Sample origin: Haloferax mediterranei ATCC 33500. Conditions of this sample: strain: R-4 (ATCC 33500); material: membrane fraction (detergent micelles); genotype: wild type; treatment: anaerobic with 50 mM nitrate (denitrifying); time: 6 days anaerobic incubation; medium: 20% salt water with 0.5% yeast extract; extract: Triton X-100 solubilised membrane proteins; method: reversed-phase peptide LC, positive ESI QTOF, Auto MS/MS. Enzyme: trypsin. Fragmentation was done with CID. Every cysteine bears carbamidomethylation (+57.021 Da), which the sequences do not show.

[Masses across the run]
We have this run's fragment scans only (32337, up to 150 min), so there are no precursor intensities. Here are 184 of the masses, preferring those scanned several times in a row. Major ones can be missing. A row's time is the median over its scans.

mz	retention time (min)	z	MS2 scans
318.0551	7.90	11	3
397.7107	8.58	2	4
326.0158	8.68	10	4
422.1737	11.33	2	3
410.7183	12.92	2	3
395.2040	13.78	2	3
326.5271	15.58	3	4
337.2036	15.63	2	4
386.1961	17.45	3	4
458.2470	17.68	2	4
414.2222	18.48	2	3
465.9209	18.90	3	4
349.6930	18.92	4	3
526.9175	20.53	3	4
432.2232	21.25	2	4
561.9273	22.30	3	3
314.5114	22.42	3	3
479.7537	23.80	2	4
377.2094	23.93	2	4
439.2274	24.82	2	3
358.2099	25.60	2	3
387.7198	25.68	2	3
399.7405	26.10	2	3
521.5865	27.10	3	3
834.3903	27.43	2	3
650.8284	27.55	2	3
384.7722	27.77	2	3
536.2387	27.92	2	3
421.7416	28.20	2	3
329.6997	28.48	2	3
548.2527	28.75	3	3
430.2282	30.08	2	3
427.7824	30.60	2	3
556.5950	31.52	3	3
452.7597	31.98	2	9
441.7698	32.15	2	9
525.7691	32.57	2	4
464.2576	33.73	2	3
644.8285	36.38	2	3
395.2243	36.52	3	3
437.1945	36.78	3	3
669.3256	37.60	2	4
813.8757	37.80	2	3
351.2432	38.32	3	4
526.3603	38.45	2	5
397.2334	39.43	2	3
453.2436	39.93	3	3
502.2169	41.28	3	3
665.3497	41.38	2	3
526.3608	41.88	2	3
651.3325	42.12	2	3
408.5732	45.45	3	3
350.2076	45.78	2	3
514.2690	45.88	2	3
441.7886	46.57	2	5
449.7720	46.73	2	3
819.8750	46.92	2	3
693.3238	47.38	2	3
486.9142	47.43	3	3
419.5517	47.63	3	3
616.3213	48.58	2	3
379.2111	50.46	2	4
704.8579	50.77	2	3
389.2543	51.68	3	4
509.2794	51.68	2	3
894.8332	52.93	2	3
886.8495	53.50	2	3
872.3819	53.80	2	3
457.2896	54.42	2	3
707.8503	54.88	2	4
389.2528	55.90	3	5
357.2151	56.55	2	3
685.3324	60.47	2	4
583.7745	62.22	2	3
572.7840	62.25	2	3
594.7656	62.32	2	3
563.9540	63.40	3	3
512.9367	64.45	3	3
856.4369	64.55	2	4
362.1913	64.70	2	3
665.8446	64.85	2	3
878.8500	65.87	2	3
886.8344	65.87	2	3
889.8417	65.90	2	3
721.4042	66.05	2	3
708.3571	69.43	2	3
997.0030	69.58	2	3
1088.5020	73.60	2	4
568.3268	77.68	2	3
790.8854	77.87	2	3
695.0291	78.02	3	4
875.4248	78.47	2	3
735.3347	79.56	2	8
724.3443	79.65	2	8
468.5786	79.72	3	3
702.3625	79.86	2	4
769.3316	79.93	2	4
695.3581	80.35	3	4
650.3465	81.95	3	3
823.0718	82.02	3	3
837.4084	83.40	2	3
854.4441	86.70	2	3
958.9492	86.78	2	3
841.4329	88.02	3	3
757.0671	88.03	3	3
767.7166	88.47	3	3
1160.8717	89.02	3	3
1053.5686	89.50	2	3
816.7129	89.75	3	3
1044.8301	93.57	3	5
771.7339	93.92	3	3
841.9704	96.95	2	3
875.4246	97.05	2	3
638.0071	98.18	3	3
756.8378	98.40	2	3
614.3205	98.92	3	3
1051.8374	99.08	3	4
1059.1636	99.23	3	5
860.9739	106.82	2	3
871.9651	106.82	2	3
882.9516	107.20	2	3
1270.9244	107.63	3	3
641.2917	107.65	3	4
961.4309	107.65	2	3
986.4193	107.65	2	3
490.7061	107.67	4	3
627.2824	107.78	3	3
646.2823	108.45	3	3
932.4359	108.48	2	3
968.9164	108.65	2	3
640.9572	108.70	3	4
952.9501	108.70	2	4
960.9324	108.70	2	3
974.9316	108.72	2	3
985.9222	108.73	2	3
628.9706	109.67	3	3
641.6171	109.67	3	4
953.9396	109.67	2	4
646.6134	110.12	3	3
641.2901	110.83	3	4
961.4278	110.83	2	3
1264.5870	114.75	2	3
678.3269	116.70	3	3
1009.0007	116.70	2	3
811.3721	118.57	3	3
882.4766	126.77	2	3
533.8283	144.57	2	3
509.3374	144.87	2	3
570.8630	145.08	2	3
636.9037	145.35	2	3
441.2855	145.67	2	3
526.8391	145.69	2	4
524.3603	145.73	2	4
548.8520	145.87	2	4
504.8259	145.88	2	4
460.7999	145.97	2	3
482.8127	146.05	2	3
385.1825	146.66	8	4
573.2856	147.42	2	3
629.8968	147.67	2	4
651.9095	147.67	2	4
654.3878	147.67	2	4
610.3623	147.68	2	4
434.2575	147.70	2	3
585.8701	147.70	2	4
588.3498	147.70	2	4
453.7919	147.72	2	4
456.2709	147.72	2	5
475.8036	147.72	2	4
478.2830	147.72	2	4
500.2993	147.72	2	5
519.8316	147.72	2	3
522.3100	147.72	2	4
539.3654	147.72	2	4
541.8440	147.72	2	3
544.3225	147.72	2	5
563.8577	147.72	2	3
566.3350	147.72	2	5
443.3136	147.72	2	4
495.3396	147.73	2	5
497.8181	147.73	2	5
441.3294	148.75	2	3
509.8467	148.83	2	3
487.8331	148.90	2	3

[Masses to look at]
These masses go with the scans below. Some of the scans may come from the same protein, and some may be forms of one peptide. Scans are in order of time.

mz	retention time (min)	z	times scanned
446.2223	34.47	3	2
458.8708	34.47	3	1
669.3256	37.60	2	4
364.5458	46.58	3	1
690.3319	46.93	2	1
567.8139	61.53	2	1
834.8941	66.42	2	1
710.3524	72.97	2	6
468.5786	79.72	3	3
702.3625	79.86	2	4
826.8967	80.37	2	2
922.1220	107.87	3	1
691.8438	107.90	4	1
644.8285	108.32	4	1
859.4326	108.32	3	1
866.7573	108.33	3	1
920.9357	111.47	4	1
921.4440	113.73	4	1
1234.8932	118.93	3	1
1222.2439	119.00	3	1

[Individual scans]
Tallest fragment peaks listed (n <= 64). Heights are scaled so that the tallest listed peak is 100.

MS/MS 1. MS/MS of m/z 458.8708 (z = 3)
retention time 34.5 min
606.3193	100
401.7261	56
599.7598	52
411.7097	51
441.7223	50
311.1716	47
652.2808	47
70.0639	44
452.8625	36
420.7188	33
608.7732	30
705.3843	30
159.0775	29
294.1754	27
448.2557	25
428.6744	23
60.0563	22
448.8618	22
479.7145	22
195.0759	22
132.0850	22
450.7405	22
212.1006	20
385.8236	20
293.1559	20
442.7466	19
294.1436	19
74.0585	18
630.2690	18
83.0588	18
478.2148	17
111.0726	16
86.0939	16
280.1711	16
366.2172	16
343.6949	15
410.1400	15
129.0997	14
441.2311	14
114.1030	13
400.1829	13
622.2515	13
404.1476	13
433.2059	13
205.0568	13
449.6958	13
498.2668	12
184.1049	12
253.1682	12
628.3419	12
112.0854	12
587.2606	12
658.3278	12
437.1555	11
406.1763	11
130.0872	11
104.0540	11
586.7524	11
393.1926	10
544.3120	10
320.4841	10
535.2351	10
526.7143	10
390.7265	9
Plausible peptides: no peptide assigned

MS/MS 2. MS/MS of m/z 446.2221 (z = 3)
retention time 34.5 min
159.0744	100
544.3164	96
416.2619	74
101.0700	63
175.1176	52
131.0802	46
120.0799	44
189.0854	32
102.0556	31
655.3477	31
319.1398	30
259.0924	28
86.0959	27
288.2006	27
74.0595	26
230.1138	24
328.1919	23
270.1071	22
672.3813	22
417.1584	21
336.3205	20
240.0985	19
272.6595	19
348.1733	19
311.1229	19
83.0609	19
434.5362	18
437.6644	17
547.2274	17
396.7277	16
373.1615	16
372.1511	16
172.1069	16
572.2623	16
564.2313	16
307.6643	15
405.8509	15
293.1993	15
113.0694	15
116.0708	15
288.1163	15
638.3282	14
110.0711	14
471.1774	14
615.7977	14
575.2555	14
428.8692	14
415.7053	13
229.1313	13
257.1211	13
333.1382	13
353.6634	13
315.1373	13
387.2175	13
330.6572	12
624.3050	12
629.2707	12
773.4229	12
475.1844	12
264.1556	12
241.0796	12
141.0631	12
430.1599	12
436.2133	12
Plausible peptides:
#1 ASEEFTQQQLR (99%)
From: Poly(3-hydroxyalkanoate) granule-associated 12 kDa protein (gap12, I3R9Z1)
Peak annotations: 175.1176 (y_1) | 288.2006 (y_2) | 416.2619 (y_3) | 544.3164 (y_4) | 272.6595 (y_4++) | 672.3813 (y_5) | 773.4229 (y_6) | 387.2175 (y_6++) | 159.0744 (b_2) | 288.1163 (b_3) | 417.1584 (b_4) | 564.2313 (b_5) | 264.1556 (y_4-NH3++) | 655.3477 (y_5-NH3) | 624.3050 (y_10-H2O++) | 141.0631 (b_2-H2O) | 270.1071 (b_3-H2O) | 131.0802 (a_2) | 230.1138 (internal-TQ) | 241.0796 (internal-EE-H2O) | 257.1211 (internal-QQ) | 259.0924 (internal-EE) | 74.0595 (Imm-T) | 86.0959 (Imm-L/I) | 101.0700 (Imm-Q) | 102.0556 (Imm-E) | 120.0799 (Imm-F)

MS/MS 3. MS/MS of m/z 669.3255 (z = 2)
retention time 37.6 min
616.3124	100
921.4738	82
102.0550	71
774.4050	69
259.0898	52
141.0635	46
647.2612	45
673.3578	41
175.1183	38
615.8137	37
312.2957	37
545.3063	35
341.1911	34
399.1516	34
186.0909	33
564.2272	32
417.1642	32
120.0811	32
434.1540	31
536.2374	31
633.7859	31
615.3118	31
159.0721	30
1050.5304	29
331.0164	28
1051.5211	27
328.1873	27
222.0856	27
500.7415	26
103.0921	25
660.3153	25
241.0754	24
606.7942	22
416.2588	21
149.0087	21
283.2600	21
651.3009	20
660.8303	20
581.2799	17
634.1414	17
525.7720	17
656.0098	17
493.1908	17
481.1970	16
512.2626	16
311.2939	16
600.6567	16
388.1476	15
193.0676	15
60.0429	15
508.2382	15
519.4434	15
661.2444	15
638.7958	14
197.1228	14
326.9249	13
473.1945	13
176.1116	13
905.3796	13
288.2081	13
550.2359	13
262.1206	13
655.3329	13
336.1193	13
Against scan 2, this peptide measures about 0.99 Da heavier. Recurring here: that scan's b_4, b_5, y_1, y_2 and y_3. Moved by the same mass: that scan's y_4 to 545.3063, y_5 to 673.3578, y_6 to 774.4050.
Plausible peptides:
#1 ASEEFTQQ[+0.9840]QLR (80%)
#2 ASEEFTQQQ[+0.9840]LR (5%)
These differ only in where the modification sits.
From: Poly(3-hydroxyalkanoate) granule-associated 12 kDa protein (gap12, I3R9Z1)
Peak annotations (best match): 175.1183 (y_1) | 288.2081 (y_2) | 416.2588 (y_3) | 545.3063 (y_4) | 673.3578 (y_5) | 774.4050 (y_6) | 921.4738 (y_7) | 1050.5304 (y_8) | 525.7720 (y_8++) | 417.1642 (b_4) | 564.2272 (b_5) | 581.2799 (y_9-H2O++) | 141.0635 (b_2-H2O) | 399.1516 (b_4-H2O) | 647.2612 (b_6-H2O) | 660.3153 (precursor-H2O++) | 493.1908 (internal-SEEF) | 60.0429 (Imm-S) | 102.0550 (Imm-E) | 120.0811 (Imm-F)

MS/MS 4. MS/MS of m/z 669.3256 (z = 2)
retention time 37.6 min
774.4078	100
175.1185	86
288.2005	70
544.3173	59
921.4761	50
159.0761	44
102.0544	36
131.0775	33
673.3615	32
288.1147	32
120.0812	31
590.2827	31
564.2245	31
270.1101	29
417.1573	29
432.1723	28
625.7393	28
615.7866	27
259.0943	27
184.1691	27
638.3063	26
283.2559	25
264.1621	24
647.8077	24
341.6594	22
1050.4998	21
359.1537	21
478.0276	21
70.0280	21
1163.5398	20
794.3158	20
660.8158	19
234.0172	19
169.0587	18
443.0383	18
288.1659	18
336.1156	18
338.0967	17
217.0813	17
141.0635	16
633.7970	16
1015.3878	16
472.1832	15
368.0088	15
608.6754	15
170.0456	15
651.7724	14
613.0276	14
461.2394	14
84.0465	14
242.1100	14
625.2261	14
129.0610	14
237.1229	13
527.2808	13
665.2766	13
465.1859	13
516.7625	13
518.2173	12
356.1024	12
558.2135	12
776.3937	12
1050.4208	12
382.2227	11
Against scan 2, this peptide measures about 0.99 Da heavier. Shared peaks include scan 2's b_2, b_3, b_4, b_5, y_1, y_2 and y_4. Moved by the same mass: that scan's y_5 to 673.3615, y_6 to 774.4078.
Plausible peptides:
#1 ASEEFTQ[+0.9840]QQLR (85%)
From: Poly(3-hydroxyalkanoate) granule-associated 12 kDa protein (gap12, I3R9Z1)
Peak annotations: 175.1185 (y_1) | 288.2005 (y_2) | 544.3173 (y_4) | 673.3615 (y_5) | 774.4078 (y_6) | 921.4761 (y_7) | 461.2394 (y_7++) | 1050.4998 (y_8) | 590.2827 (y_9++) | 633.7970 (y_10++) | 159.0761 (b_2) | 288.1147 (b_3) | 417.1573 (b_4) | 564.2245 (b_5) | 665.2766 (b_6) | 794.3158 (b_7) | 1050.4208 (b_9) | 1163.5398 (b_10) | 527.2808 (y_4-NH3) | 516.7625 (y_8-H2O++) | 141.0635 (b_2-H2O) | 270.1101 (b_3-H2O) | 660.8158 (precursor-NH3++) | 217.0813 (internal-SE) | 359.1537 (internal-TQ[+0.9840]Q) | 102.0544 (Imm-E) | 120.0812 (Imm-F)

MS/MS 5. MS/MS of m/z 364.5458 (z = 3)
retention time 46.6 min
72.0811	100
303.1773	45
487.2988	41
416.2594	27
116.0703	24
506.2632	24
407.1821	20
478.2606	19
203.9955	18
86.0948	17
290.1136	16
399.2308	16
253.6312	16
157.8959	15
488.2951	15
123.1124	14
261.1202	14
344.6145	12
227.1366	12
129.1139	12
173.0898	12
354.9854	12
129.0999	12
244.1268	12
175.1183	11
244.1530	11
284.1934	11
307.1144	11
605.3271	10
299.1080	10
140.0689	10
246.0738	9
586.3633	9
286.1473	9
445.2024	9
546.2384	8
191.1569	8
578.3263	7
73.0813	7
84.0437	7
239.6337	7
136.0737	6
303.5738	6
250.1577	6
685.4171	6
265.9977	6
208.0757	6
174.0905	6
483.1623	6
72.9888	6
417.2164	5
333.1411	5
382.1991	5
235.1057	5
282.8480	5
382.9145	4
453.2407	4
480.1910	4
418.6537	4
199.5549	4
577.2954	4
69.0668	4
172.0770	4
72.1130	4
Plausible peptides:
#1 TAAYVVAIQR (99%)
From: Glutamate dehydrogenase (gdhA1, I3R4R5)
Peak annotations: 175.1183 (y_1) | 303.1773 (y_2) | 416.2594 (y_3) | 487.2988 (y_4) | 244.1530 (y_4++) | 586.3633 (y_5) | 173.0898 (b_2) | 244.1268 (b_3) | 506.2632 (b_5) | 605.3271 (b_6) | 286.1473 (y_2-NH3) | 399.2308 (y_3-NH3) | 478.2606 (a_5) | 235.1057 (internal-AY) | 284.1934 (internal-VAI) | 72.0811 (Imm-V) | 84.0437 (Imm-Q-NH3) | 86.0948 (Imm-L/I) | 129.1139 (Imm-R) | 136.0737 (Imm-Y)

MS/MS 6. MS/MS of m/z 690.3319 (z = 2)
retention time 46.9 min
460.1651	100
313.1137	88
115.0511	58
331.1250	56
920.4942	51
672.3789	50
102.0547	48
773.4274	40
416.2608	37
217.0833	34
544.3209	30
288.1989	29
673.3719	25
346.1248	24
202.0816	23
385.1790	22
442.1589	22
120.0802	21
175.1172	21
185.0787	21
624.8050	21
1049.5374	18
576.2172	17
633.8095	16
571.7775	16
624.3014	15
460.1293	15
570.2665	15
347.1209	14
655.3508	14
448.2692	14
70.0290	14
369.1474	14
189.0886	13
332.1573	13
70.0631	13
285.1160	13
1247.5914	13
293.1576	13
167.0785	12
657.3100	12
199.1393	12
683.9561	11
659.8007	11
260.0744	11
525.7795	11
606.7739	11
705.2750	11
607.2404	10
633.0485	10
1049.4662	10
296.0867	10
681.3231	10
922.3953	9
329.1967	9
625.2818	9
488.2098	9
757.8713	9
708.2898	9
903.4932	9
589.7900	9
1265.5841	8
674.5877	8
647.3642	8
Against scan 2, the neutral mass is about 43.00 Da heavier. The peaks in common include scan 2's y_1, y_2, y_3, y_4, y_5 and y_6. Moved by the same mass: that scan's b_2 to 202.0816, b_3 to 331.1250, b_4 to 460.1651, b_5 to 607.2404.
Plausible peptides:
#1 [+43.0058]-ASEEFTQQQLR (90%)
From: Poly(3-hydroxyalkanoate) granule-associated 12 kDa protein (gap12, I3R9Z1)
Peak annotations: 175.1172 (y_1) | 288.1989 (y_2) | 416.2608 (y_3) | 544.3209 (y_4) | 672.3789 (y_5) | 773.4274 (y_6) | 920.4942 (y_7) | 1049.5374 (y_8) | 589.7900 (y_9++) | 115.0511 (b_1) | 202.0816 (b_2) | 331.1250 (b_3) | 460.1651 (b_4) | 607.2404 (b_5) | 708.2898 (b_6) | 655.3508 (y_5-NH3) | 1247.5914 (y_10-H2O) | 624.3014 (y_10-H2O++) | 624.8050 (y_10-NH3++) | 313.1137 (b_3-H2O) | 442.1589 (b_4-H2O) | 681.3231 (precursor-H2O++) | 189.0886 (internal-SE-CO) | 217.0833 (internal-SE) | 346.1248 (internal-SEE) | 102.0547 (Imm-E) | 120.0802 (Imm-F)

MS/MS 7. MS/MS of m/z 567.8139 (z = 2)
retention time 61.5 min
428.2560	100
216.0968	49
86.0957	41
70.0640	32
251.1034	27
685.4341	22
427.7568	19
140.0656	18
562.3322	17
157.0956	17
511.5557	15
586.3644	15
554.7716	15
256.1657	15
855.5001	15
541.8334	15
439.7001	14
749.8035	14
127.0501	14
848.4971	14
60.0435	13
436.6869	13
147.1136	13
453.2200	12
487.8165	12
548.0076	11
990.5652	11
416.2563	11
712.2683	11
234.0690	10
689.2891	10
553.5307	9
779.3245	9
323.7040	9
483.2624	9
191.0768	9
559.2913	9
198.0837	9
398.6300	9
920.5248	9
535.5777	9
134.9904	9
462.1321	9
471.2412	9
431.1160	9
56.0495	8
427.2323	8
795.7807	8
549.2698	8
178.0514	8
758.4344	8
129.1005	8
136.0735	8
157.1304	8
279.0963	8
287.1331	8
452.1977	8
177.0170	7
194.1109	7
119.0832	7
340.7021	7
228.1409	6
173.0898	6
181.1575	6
Relative to scan 5, the neutral mass is about 43.00 Da heavier. The peaks in common include that scan's y_3 and y_5. Moved by the same mass: that scan's b_3 to 287.1331, b_5 to 549.2698.
Plausible peptides:
#1 [+43.0058]-TAAYVVAIQR (80%)
From: Glutamate dehydrogenase (gdhA1, I3R4R5), if the peptide is right
Peak annotations: 416.2563 (y_3) | 586.3644 (y_5) | 685.4341 (y_6) | 848.4971 (y_7) | 990.5652 (y_9) | 216.0968 (b_2) | 287.1331 (b_3) | 549.2698 (b_5) | 198.0837 (b_2-H2O) | 86.0957 (Imm-L/I) | 136.0735 (Imm-Y)

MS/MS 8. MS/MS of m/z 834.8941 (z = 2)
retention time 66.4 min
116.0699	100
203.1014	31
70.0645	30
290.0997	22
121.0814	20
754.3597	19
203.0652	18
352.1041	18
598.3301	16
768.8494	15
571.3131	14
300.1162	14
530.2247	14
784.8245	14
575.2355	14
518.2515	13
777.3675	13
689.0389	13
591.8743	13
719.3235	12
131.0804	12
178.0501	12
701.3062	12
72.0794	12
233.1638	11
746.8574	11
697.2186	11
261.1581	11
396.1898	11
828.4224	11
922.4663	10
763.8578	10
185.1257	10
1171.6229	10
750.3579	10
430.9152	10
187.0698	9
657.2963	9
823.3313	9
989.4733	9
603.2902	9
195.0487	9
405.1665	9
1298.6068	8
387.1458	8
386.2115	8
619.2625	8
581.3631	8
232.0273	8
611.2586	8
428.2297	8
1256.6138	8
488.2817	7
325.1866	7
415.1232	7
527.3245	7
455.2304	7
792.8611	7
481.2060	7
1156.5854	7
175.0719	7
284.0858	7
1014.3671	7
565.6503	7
Plausible peptides:
#1 LFEQLM[+15.9949]TAGTGVSDSP (85%)
From: Poly(3-hydroxyalkanoate) granule-associated 12 kDa protein (gap12, I3R9Z1)
Peak annotations: 116.0699 (y_1) | 203.1014 (y_2) | 405.1665 (y_4) | 719.3235 (y_8) | 261.1581 (b_2) | 518.2515 (b_4) | 300.1162 (y_3-H2O) | 387.1458 (y_4-H2O) | 701.3062 (y_8-H2O) | 989.4733 (b_9-H2O) | 233.1638 (a_2) | 70.0645 (Imm-P) | 72.0794 (Imm-V)

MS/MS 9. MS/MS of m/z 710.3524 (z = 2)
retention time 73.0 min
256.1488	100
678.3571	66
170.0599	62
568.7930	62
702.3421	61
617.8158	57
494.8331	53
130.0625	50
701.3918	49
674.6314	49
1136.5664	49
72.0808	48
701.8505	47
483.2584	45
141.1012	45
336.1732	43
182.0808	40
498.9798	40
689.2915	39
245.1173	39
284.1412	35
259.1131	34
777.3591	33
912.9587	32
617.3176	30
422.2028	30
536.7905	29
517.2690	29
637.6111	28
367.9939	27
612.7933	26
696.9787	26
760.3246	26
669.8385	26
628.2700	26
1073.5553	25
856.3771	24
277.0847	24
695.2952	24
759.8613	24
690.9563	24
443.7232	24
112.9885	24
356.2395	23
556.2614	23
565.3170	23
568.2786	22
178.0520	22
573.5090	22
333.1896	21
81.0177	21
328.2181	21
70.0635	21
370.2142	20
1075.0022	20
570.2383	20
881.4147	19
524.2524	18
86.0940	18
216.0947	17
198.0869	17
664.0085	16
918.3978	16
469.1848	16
Plausible peptides:
#1 WPPALFASQM[+15.9949]QK (80%)
From: Poly(3-hydroxyalkanoate) granule-associated 12 kDa protein (gap12, I3R9Z1), if the peptide is right
Peak annotations: 422.2028 (y_3) | 1136.5664 (y_10) | 568.7930 (y_10++) | 617.3176 (y_11++) | 284.1412 (b_2) | 565.3170 (b_5) | 536.7905 (y_10-CH4SO++) | 256.1488 (a_2) | 678.3571 (precursor-CH4SO++) | 701.8505 (precursor-NH3++) | 70.0635 (Imm-P) | 86.0940 (Imm-L/I)

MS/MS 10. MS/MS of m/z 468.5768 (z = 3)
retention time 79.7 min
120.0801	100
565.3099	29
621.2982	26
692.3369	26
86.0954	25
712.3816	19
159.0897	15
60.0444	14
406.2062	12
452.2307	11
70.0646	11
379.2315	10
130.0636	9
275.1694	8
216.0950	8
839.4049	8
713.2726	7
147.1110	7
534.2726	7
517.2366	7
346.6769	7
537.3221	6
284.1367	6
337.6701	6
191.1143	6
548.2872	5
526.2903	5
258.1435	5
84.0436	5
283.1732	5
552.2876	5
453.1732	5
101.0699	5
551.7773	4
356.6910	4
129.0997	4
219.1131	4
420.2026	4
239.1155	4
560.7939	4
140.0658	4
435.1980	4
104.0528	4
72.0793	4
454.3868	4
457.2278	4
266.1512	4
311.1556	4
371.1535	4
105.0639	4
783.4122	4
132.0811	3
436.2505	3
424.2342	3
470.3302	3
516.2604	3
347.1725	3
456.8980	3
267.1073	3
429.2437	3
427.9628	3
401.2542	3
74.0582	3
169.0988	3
Plausible peptides:
#1 WPPALFASQMQK (99%)
From: Poly(3-hydroxyalkanoate) granule-associated 12 kDa protein (gap12, I3R9Z1)
Peak annotations: 147.1110 (y_1) | 275.1694 (y_2) | 406.2062 (y_3) | 534.2726 (y_4) | 621.2982 (y_5) | 311.1556 (y_5++) | 692.3369 (y_6) | 346.6769 (y_6++) | 839.4049 (y_7) | 420.2026 (y_7++) | 560.7939 (y_10++) | 284.1367 (b_2) | 452.2307 (b_4) | 565.3099 (b_5) | 712.3816 (b_6) | 783.4122 (b_7) | 258.1435 (y_2-NH3) | 516.2604 (y_4-H2O) | 517.2366 (y_4-NH3) | 337.6701 (y_6-H2O++) | 552.2876 (y_10-NH3++) | 424.2342 (a_4) | 216.0950 (internal-SQ) | 219.1131 (internal-FA) | 379.2315 (internal-PPAL) | 60.0444 (Imm-S) | 70.0646 (Imm-P) | 84.0436 (Imm-Q-NH3) | 86.0954 (Imm-L/I) | 101.0699 (Imm-Q) | 104.0528 (Imm-M) | 120.0801 (Imm-F) | 159.0897 (Imm-W)

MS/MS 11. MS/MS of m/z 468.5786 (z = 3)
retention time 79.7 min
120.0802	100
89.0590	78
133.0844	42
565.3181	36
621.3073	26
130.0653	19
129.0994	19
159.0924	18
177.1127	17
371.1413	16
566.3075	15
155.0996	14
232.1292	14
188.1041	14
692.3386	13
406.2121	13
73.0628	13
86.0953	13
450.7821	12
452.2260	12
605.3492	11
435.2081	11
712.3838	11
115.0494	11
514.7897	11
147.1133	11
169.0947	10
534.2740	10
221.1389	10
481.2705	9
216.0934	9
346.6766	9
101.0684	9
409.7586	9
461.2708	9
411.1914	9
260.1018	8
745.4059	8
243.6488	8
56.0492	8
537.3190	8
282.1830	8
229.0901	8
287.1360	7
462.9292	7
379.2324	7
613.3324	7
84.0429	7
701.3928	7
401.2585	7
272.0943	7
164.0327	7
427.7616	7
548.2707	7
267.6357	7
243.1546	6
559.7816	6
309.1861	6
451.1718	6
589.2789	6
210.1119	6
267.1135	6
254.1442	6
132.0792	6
The same precursor as scan 10 and at about the same time. Shared peaks include that scan's b_5, b_6, y_1, y_3, y_4, y_5, y_6 and y_6++.
Plausible peptides:
#1 WPPALFASQMQK (99%)
From: Poly(3-hydroxyalkanoate) granule-associated 12 kDa protein (gap12, I3R9Z1)
Peak annotations: 147.1133 (y_1) | 406.2121 (y_3) | 534.2740 (y_4) | 267.6357 (y_4++) | 621.3073 (y_5) | 692.3386 (y_6) | 346.6766 (y_6++) | 452.2260 (b_4) | 565.3181 (b_5) | 712.3838 (b_6) | 537.3190 (a_5) | 282.1830 (internal-PAL) | 287.1360 (internal-ASQ) | 379.2324 (internal-PPAL) | 86.0953 (Imm-L/I) | 120.0802 (Imm-F) | 159.0924 (Imm-W)

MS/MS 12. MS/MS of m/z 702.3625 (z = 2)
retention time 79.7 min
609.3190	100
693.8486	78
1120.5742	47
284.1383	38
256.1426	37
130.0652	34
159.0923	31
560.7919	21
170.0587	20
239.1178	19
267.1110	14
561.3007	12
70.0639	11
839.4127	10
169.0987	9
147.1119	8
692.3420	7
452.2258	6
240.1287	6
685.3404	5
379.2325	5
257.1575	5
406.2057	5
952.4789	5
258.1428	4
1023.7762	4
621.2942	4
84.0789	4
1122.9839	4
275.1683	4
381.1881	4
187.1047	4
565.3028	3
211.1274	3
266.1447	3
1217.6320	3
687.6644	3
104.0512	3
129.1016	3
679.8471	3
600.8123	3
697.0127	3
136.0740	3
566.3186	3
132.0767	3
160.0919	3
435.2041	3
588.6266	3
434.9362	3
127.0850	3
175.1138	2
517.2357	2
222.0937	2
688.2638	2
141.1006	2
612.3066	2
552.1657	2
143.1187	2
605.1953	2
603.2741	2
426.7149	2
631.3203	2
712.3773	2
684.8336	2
The same neutral mass as scan 10, in a different charge state and at about the same time. Shared peaks include that scan's b_6, y_1, y_2, y_3, y_5, y_6, y_7 and y_10++.
Plausible peptides:
#1 WPPALFASQMQK (99%)
From: Poly(3-hydroxyalkanoate) granule-associated 12 kDa protein (gap12, I3R9Z1)
Peak annotations: 147.1119 (y_1) | 275.1683 (y_2) | 406.2057 (y_3) | 621.2942 (y_5) | 692.3420 (y_6) | 839.4127 (y_7) | 952.4789 (y_8) | 1120.5742 (y_10) | 560.7919 (y_10++) | 1217.6320 (y_11) | 609.3190 (y_11++) | 284.1383 (b_2) | 381.1881 (b_3) | 452.2258 (b_4) | 565.3028 (b_5) | 712.3773 (b_6) | 129.1016 (y_1-H2O) | 257.1575 (y_2-H2O) | 258.1428 (y_2-NH3) | 517.2357 (y_4-NH3) | 600.8123 (y_11-NH3++) | 256.1426 (a_2) | 693.8486 (precursor-NH3++) | 379.2325 (internal-PPAL) | 70.0639 (Imm-P) | 84.0789 (Imm-K-NH3) | 104.0512 (Imm-M) | 159.0923 (Imm-W)

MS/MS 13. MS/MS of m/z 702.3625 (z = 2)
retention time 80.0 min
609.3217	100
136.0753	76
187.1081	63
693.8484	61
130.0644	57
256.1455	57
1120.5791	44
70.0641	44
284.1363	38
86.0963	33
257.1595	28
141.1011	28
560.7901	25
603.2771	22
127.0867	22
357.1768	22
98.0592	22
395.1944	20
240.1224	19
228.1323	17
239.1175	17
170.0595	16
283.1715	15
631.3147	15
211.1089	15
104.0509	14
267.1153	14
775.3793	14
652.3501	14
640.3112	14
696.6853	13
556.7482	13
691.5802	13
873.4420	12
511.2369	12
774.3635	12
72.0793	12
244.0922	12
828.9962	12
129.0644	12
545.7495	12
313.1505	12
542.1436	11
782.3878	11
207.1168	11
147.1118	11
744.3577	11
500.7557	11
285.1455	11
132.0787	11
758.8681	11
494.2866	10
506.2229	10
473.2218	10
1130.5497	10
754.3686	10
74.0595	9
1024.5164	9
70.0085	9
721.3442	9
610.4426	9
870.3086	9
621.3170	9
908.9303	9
The same precursor as scan 12 and at about the same time. Recurring here: scan 12's b_2, y_1, y_10, y_10++ and y_11++.
Plausible peptides:
#1 WPPALFASQMQK (90%)
From: Poly(3-hydroxyalkanoate) granule-associated 12 kDa protein (gap12, I3R9Z1)
Peak annotations: 147.1118 (y_1) | 1120.5791 (y_10) | 560.7901 (y_10++) | 609.3217 (y_11++) | 284.1363 (b_2) | 257.1595 (y_2-H2O) | 603.2771 (y_5-H2O) | 256.1455 (a_2) | 693.8484 (precursor-NH3++) | 70.0641 (Imm-P) | 86.0963 (Imm-L/I) | 104.0509 (Imm-M)

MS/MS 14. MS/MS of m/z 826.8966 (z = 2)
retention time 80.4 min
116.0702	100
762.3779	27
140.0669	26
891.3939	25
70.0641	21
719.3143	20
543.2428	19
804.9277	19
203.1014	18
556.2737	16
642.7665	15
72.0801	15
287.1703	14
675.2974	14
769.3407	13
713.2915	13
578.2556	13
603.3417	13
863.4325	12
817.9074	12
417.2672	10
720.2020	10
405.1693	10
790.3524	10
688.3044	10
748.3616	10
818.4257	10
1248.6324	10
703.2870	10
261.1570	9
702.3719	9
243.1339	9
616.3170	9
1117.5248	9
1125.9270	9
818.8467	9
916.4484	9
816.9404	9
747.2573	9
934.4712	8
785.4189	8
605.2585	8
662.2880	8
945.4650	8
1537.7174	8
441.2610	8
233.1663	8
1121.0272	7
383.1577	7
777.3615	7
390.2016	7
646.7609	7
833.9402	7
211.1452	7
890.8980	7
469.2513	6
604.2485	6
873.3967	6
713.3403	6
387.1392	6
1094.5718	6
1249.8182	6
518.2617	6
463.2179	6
Relative to scan 8, this peptide measures about 15.99 Da lighter. The peaks in common include scan 8's b_2, b_4, y_1, y_2, y_4 and y_8.
Plausible peptides:
#1 LFEQLMTAGTGVSDSP (99%)
From: Poly(3-hydroxyalkanoate) granule-associated 12 kDa protein (gap12, I3R9Z1)
Peak annotations: 116.0702 (y_1) | 203.1014 (y_2) | 405.1693 (y_4) | 662.2880 (y_7) | 719.3143 (y_8) | 790.3524 (y_9) | 891.3939 (y_10) | 261.1570 (b_2) | 390.2016 (b_3) | 518.2617 (b_4) | 762.3779 (b_6) | 863.4325 (b_7) | 934.4712 (b_8) | 1248.6324 (b_12) | 1537.7174 (b_15) | 543.2428 (y_6-H2O) | 873.3967 (y_10-H2O) | 1117.5248 (y_12-H2O) | 916.4484 (b_8-H2O) | 233.1663 (a_2) | 70.0641 (Imm-P) | 72.0801 (Imm-V)

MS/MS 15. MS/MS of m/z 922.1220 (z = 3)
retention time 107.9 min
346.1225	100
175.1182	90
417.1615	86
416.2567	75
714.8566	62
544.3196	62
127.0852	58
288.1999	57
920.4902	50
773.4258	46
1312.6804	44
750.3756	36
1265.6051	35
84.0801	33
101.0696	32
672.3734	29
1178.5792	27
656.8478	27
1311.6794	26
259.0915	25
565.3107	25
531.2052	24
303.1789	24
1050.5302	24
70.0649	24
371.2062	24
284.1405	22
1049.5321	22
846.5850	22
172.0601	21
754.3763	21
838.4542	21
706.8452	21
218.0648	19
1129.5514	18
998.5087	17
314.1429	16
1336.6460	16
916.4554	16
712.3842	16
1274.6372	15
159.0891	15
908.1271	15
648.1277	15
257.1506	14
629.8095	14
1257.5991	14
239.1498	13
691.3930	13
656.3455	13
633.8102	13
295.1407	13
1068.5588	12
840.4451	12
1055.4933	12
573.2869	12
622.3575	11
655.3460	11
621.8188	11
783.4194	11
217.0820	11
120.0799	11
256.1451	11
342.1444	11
Compared with scan 6, the neutral mass is about 1384.69 Da heavier. Recurring here: scan 6's y_1, y_2, y_3, y_4, y_5, y_6, y_7 and y_8.
Plausible peptides:
#1 WPPALFASQMQK[+43.0058]ASEEFTQQQLR (90%)
From: Poly(3-hydroxyalkanoate) granule-associated 12 kDa protein (gap12, I3R9Z1)
Peak annotations: 175.1182 (y_1) | 288.1999 (y_2) | 416.2567 (y_3) | 544.3196 (y_4) | 672.3734 (y_5) | 773.4258 (y_6) | 920.4902 (y_7) | 1049.5321 (y_8) | 1178.5792 (y_9) | 1265.6051 (y_10) | 1336.6460 (y_11) | 754.3763 (y_12++) | 284.1405 (b_2) | 565.3107 (b_5) | 712.3842 (b_6) | 783.4194 (b_7) | 998.5087 (b_9) | 1129.5514 (b_10) | 1257.5991 (b_11) | 714.8566 (b_12++) | 750.3756 (b_13++) | 655.3460 (y_5-NH3) | 256.1451 (a_2) | 916.4554 (precursor-NH3+++) | 217.0820 (internal-SE) | 259.0915 (internal-EE) | 346.1225 (internal-SEE) | 417.1615 (internal-ASEE) | 70.0649 (Imm-P) | 101.0696 (Imm-Q) | 120.0799 (Imm-F) | 159.0891 (Imm-W) | 1050.5302 (y_8 M+1)

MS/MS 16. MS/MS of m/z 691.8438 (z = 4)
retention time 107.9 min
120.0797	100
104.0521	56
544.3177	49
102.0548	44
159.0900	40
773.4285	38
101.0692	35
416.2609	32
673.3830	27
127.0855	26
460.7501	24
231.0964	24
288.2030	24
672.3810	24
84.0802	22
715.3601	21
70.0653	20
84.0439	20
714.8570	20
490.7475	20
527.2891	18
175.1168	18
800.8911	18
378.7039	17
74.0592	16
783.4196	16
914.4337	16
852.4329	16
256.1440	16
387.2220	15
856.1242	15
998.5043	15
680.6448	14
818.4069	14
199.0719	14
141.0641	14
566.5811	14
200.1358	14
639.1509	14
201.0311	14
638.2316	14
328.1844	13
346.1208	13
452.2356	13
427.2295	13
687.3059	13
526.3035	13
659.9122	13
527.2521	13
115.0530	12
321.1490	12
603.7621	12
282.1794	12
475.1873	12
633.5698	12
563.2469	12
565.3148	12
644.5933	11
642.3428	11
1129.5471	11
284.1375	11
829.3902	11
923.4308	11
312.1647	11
Same neutral mass as scan 15, at another charge and at about the same time. The peaks in common include scan 15's b_10, b_12++, y_1, y_2, y_3, y_4, y_5 and y_6.
Plausible peptides:
#1 WPPALFASQMQK[+43.0058]ASEEFTQQQLR (90%)
From: Poly(3-hydroxyalkanoate) granule-associated 12 kDa protein (gap12, I3R9Z1)
Peak annotations: 175.1168 (y_1) | 288.2030 (y_2) | 416.2609 (y_3) | 544.3177 (y_4) | 672.3810 (y_5) | 773.4285 (y_6) | 387.2220 (y_6++) | 460.7501 (y_7++) | 818.4069 (y_13++) | 284.1375 (b_2) | 452.2356 (b_4) | 565.3148 (b_5) | 783.4196 (b_7) | 998.5043 (b_9) | 1129.5471 (b_10) | 714.8570 (b_12++) | 527.2891 (y_4-NH3) | 328.1844 (y_5-NH3++) | 378.7039 (y_6-NH3++) | 852.4329 (b_8-H2O) | 914.4337 (b_16-NH3++) | 256.1440 (a_2) | 282.1794 (internal-PAL) | 526.3035 (internal-PPALF) | 70.0653 (Imm-P) | 74.0592 (Imm-T) | 84.0439 (Imm-E-H2O) | 101.0692 (Imm-Q) | 102.0548 (Imm-E) | 104.0521 (Imm-M) | 120.0797 (Imm-F) | 159.0900 (Imm-W) | 715.3601 (b_12++ M+1)

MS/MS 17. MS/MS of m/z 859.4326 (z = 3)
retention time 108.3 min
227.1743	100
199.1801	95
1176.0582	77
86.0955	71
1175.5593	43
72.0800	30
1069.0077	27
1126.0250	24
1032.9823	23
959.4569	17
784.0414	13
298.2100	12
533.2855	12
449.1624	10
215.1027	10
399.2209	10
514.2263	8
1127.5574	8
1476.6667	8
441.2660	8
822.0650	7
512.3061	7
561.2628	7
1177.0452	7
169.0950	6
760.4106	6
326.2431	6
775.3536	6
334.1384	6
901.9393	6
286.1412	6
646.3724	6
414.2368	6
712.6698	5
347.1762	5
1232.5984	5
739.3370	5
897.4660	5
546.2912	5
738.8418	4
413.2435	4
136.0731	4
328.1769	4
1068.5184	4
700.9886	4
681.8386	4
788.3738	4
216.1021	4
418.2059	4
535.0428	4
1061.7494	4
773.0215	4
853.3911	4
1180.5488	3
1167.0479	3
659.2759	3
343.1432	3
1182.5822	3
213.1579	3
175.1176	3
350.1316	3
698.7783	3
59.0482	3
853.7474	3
Plausible peptides:
#1 IIVDAFDNLVDAYETHNLPNFR (99%)
From: Glutamate dehydrogenase (gdhA1, I3R4R5)
Peak annotations: 175.1176 (y_1) | 533.2855 (y_4) | 646.3724 (y_5) | 760.4106 (y_6) | 897.4660 (y_7) | 1127.5574 (y_9) | 1476.6667 (y_12) | 738.8418 (y_12++) | 788.3738 (y_13++) | 901.9393 (y_15++) | 959.4569 (y_16++) | 1032.9823 (y_17++) | 1068.5184 (y_18++) | 1126.0250 (y_19++) | 1175.5593 (y_20++) | 784.0414 (y_20+++) | 227.1743 (b_2) | 326.2431 (b_3) | 441.2660 (b_4) | 512.3061 (b_5) | 1167.0479 (y_20-NH3++) | 199.1801 (a_2) | 853.7474 (precursor-NH3+++) | 213.1579 (internal-IV) | 215.1027 (internal-VD) | 286.1412 (internal-VDA) | 334.1384 (internal-DAF) | 350.1316 (internal-DAY) | 399.2209 (internal-IVDA) | 449.1624 (internal-DAFD) | 72.0800 (Imm-V) | 86.0955 (Imm-L/I) | 136.0731 (Imm-Y) | 739.3370 (y_12++ M+1) | 1176.0582 (y_20++ M+1)

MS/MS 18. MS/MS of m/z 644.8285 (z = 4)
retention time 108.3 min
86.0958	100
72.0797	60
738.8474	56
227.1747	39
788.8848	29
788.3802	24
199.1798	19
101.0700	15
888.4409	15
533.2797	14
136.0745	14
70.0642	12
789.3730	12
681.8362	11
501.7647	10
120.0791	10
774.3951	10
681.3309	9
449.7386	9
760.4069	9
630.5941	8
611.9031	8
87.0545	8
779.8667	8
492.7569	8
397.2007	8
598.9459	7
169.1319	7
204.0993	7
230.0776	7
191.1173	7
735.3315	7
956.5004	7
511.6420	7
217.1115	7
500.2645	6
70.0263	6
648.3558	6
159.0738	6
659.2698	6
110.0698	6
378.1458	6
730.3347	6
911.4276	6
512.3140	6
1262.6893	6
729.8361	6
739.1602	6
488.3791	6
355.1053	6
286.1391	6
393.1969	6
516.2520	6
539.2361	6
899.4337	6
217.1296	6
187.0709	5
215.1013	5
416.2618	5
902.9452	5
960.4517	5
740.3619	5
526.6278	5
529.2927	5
Same neutral mass as scan 17, in a different charge state and at about the same time. Shared peaks include scan 17's b_2, b_5, y_4, y_6, y_12++ and y_13++.
Plausible peptides:
#1 IIVDAFDNLVDAYETHNLPNFR (90%)
From: Glutamate dehydrogenase (gdhA1, I3R4R5)
Peak annotations: 533.2797 (y_4) | 760.4069 (y_6) | 681.3309 (y_11++) | 738.8474 (y_12++) | 788.3802 (y_13++) | 227.1747 (b_2) | 512.3140 (b_5) | 774.3951 (b_7) | 888.4409 (b_8) | 516.2520 (y_4-NH3) | 729.8361 (y_12-H2O++) | 730.3347 (y_12-NH3++) | 779.8667 (y_13-NH3++) | 199.1798 (a_2) | 187.0709 (internal-DA) | 215.1013 (internal-VD) | 230.0776 (internal-DN) | 286.1391 (internal-VDA) | 70.0642 (Imm-P) | 72.0797 (Imm-V) | 86.0958 (Imm-L/I) | 87.0545 (Imm-N) | 110.0698 (Imm-H) | 120.0791 (Imm-F) | 136.0745 (Imm-Y) | 681.8362 (y_11++ M+1) | 788.8848 (y_13++ M+1)

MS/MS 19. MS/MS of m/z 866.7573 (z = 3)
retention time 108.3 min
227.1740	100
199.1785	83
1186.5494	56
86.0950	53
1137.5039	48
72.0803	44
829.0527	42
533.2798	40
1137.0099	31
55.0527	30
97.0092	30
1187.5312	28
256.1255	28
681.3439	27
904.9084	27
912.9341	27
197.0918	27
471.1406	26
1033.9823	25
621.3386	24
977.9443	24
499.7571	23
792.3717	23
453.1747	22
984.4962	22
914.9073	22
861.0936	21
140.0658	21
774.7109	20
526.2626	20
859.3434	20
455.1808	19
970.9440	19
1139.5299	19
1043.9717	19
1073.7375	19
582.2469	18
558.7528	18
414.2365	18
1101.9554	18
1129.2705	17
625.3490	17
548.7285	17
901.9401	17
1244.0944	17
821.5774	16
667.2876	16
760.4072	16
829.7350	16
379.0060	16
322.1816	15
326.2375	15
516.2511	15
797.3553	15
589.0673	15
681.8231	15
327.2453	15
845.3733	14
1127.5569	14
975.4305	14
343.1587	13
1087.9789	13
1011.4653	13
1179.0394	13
Plausible peptides:
#1 IIVDAFDNLVDAYETHNLPNFR with a sodium ion in place of a proton (+21.982 Da) (unlocalised) (40%)
From: Glutamate dehydrogenase (gdhA1, I3R4R5), if the peptide is right
Peak annotations: 322.1816 (y_2) | 533.2798 (y_4) | 760.4072 (y_6) | 499.7571 (y_8++) | 1127.5569 (y_9) | 681.3439 (y_11++) | 901.9401 (y_15++) | 1043.9717 (y_17++) | 1137.0099 (y_19++) | 1186.5494 (y_20++) | 227.1740 (b_2) | 326.2375 (b_3) | 516.2511 (y_4-NH3) | 199.1785 (a_2) | 861.0936 (precursor-NH3+++) | 72.0803 (Imm-V) | 86.0950 (Imm-L/I) | 1137.5039 (y_19++ M+1)

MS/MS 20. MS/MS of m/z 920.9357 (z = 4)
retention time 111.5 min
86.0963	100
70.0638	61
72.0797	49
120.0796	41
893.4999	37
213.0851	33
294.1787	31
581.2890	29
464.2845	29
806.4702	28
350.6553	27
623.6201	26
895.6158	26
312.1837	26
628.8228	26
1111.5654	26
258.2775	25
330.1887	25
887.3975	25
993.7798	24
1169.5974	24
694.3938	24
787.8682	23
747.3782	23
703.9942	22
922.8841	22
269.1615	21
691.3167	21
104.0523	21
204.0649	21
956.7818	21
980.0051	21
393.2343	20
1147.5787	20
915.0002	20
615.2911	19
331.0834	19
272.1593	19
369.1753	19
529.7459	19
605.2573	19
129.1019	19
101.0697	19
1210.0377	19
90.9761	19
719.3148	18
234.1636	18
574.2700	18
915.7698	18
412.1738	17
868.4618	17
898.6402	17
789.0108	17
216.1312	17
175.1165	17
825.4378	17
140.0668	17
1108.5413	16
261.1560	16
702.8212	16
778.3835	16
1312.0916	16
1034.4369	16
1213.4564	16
Plausible peptides:
#1 LFEQLM[+15.9949]TAGTGVSDSPSMGDFPDLGSMSLQTAVFK (75%)
#2 LFEQLMTAGTGVSDSPSM[+15.9949]GDFPDLGSMSLQTAVFK (15%)
These differ only in where the modification sits.
From: Poly(3-hydroxyalkanoate) granule-associated 12 kDa protein (gap12, I3R9Z1)
Peak annotations (best match): 294.1787 (y_2) | 464.2845 (y_4) | 806.4702 (y_7) | 893.4999 (y_8) | 1111.5654 (y_10) | 747.3782 (y_14++) | 261.1560 (b_2) | 778.3835 (b_6) | 1108.5413 (b_10) | 129.1019 (y_1-H2O) | 272.1593 (internal-TAV) | 70.0638 (Imm-P) | 72.0797 (Imm-V) | 86.0963 (Imm-L/I) | 101.0697 (Imm-Q) | 104.0523 (Imm-M) | 120.0796 (Imm-F)

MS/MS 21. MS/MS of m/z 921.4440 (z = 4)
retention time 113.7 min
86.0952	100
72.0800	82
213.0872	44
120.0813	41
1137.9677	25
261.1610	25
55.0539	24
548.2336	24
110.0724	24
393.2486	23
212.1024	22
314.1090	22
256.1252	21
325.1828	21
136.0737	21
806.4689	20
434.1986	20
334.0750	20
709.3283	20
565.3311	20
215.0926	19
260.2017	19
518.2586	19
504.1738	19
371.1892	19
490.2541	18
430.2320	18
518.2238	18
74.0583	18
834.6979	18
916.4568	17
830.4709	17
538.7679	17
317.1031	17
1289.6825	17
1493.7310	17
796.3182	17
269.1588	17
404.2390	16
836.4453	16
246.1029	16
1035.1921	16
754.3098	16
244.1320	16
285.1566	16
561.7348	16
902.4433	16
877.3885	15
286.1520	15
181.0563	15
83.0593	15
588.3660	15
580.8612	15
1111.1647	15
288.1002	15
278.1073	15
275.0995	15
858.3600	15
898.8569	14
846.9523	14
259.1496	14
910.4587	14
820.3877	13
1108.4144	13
Plausible peptides: no peptide assigned

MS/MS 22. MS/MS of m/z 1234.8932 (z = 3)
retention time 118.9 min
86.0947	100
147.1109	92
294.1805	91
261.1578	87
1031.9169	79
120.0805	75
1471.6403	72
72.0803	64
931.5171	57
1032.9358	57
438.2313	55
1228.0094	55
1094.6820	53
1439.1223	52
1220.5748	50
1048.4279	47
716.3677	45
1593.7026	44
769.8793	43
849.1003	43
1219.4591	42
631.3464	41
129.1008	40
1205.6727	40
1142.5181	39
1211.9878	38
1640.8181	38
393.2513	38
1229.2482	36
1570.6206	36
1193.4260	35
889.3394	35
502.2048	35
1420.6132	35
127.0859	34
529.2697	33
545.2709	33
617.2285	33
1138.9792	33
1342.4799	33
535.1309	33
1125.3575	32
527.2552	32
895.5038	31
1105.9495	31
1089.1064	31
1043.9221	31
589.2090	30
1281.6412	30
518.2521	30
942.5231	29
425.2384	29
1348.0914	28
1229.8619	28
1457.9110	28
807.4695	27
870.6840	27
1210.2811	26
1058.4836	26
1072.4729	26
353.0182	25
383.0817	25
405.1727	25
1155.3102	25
Plausible peptides:
#1 LFEQLMTAGTGVSDSPSMGDFPDLGSMSLQTAVFK and a calcium ion in place of two protons (+37.947 Da), position not fixed by the fragments (40%)
From: Poly(3-hydroxyalkanoate) granule-associated 12 kDa protein (gap12, I3R9Z1), if the peptide is right
Peak annotations: 147.1109 (y_1) | 294.1805 (y_2) | 393.2513 (y_3) | 1640.8181 (y_15) | 1228.0094 (y_23++) | 1420.6132 (y_28++) | 261.1578 (b_2) | 518.2521 (b_4) | 631.3464 (b_5) | 129.1008 (y_1-H2O) | 1348.0914 (y_26-NH3++) | 405.1727 (internal-FEQ) | 72.0803 (Imm-V) | 86.0947 (Imm-L/I) | 120.0805 (Imm-F)

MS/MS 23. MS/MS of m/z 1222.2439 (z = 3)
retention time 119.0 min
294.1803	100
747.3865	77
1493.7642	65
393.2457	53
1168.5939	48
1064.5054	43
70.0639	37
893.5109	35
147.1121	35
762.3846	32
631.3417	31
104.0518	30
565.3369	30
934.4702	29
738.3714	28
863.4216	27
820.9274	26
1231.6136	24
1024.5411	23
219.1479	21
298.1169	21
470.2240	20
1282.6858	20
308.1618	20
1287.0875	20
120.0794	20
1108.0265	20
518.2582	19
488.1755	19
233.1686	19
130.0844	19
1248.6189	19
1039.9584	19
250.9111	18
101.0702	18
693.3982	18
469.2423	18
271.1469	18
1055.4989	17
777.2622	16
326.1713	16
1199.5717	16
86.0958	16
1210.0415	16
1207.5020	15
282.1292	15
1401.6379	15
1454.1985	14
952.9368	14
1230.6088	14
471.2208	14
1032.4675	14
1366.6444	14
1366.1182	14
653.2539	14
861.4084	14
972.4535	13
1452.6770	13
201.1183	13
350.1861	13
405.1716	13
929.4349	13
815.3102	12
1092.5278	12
Against scan 14, this peptide measures about 2011.93 Da heavier. The peaks in common include scan 14's b_4, b_6, b_7, b_8 and b_12.
Plausible peptides:
#1 LFEQLMTAGTGVSDSPSMGDFPDLGSMSLQTAVFK (99%)
From: Poly(3-hydroxyalkanoate) granule-associated 12 kDa protein (gap12, I3R9Z1)
Peak annotations: 147.1121 (y_1) | 294.1803 (y_2) | 393.2457 (y_3) | 565.3369 (y_5) | 693.3982 (y_6) | 893.5109 (y_8) | 1024.5411 (y_9) | 1168.5939 (y_11) | 1493.7642 (y_14) | 747.3865 (y_14++) | 820.9274 (y_15++) | 972.4535 (y_18++) | 1064.5054 (y_20++) | 1108.0265 (y_21++) | 1287.0875 (y_25++) | 1366.1182 (y_27++) | 1401.6379 (y_28++) | 518.2582 (b_4) | 631.3417 (b_5) | 762.3846 (b_6) | 863.4216 (b_7) | 934.4702 (b_8) | 1092.5278 (b_10) | 1248.6189 (b_12) | 130.0844 (y_1-NH3) | 738.3714 (y_14-H2O++) | 1055.4989 (y_20-H2O++) | 1230.6088 (b_12-H2O) | 1231.6136 (b_12-NH3) | 233.1686 (a_2) | 326.1713 (internal-PDL) | 405.1716 (internal-FEQ) | 470.2240 (internal-PDLGS) | 488.1755 (internal-PSMGD) | 70.0639 (Imm-P) | 86.0958 (Imm-L/I) | 101.0702 (Imm-Q) | 104.0518 (Imm-M) | 120.0794 (Imm-F)

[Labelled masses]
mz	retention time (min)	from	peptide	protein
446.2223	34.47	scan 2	ASEEFTQQQLR	gap12
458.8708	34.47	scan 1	no label	-
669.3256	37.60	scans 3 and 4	ASEEFTQ[+0.9840]QQLR	gap12
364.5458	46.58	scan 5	TAAYVVAIQR	gdhA1
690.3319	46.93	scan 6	[+43.0058]-ASEEFTQQQLR	gap12
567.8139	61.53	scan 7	[+43.0058]-TAAYVVAIQR (uncertain)	gdhA1, if the peptide is right
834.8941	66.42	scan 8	LFEQLM[+15.9949]TAGTGVSDSP	gap12
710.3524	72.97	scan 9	WPPALFASQM[+15.9949]QK (uncertain)	gap12, if the peptide is right
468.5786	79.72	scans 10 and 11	WPPALFASQMQK	gap12
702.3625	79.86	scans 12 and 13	WPPALFASQMQK	gap12
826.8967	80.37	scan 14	LFEQLMTAGTGVSDSP	gap12
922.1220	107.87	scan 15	WPPALFASQMQK[+43.0058]ASEEFTQQQLR	gap12
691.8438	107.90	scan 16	WPPALFASQMQK[+43.0058]ASEEFTQQQLR	gap12
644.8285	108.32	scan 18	IIVDAFDNLVDAYETHNLPNFR	gdhA1
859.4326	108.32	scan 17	IIVDAFDNLVDAYETHNLPNFR	gdhA1
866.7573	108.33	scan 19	IIVDAFDNLVDAYETHNLPNFR, carrying a sodium ion in place of a proton (+21.982 Da) at an undetermined site (only a guess)	gdhA1, if the peptide is right
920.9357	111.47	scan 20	LFEQLM[+15.9949]TAGTGVSDSPSMGDFPDLGSMSLQTAVFK (site uncertain)	gap12
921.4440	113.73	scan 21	no label	-
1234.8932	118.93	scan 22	LFEQLMTAGTGVSDSPSMGDFPDLGSMSLQTAVFK with a calcium ion in place of two protons (+37.947 Da) (unlocalised) (only a guess)	gap12, if the peptide is right
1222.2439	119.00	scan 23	LFEQLMTAGTGVSDSPSMGDFPDLGSMSLQTAVFK	gap12

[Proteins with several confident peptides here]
- Scans 2, 3, 4, 6, 8, 10, 11, 12, 13, 14, 15, 16, 20 and 23: 5 peptides of Poly(3-hydroxyalkanoate) granule-associated 12 kDa protein (gap12, I3R9Z1). These scans cover residues 10-67 of its 110 residues. Scans 9 and 22 may belong here too.
- Scans 5, 17 and 18: 2 peptides of Glutamate dehydrogenase (gdhA1, I3R4R5). These scans cover residues 374-405 of its 417 residues. Scans 7 and 19 may belong here too.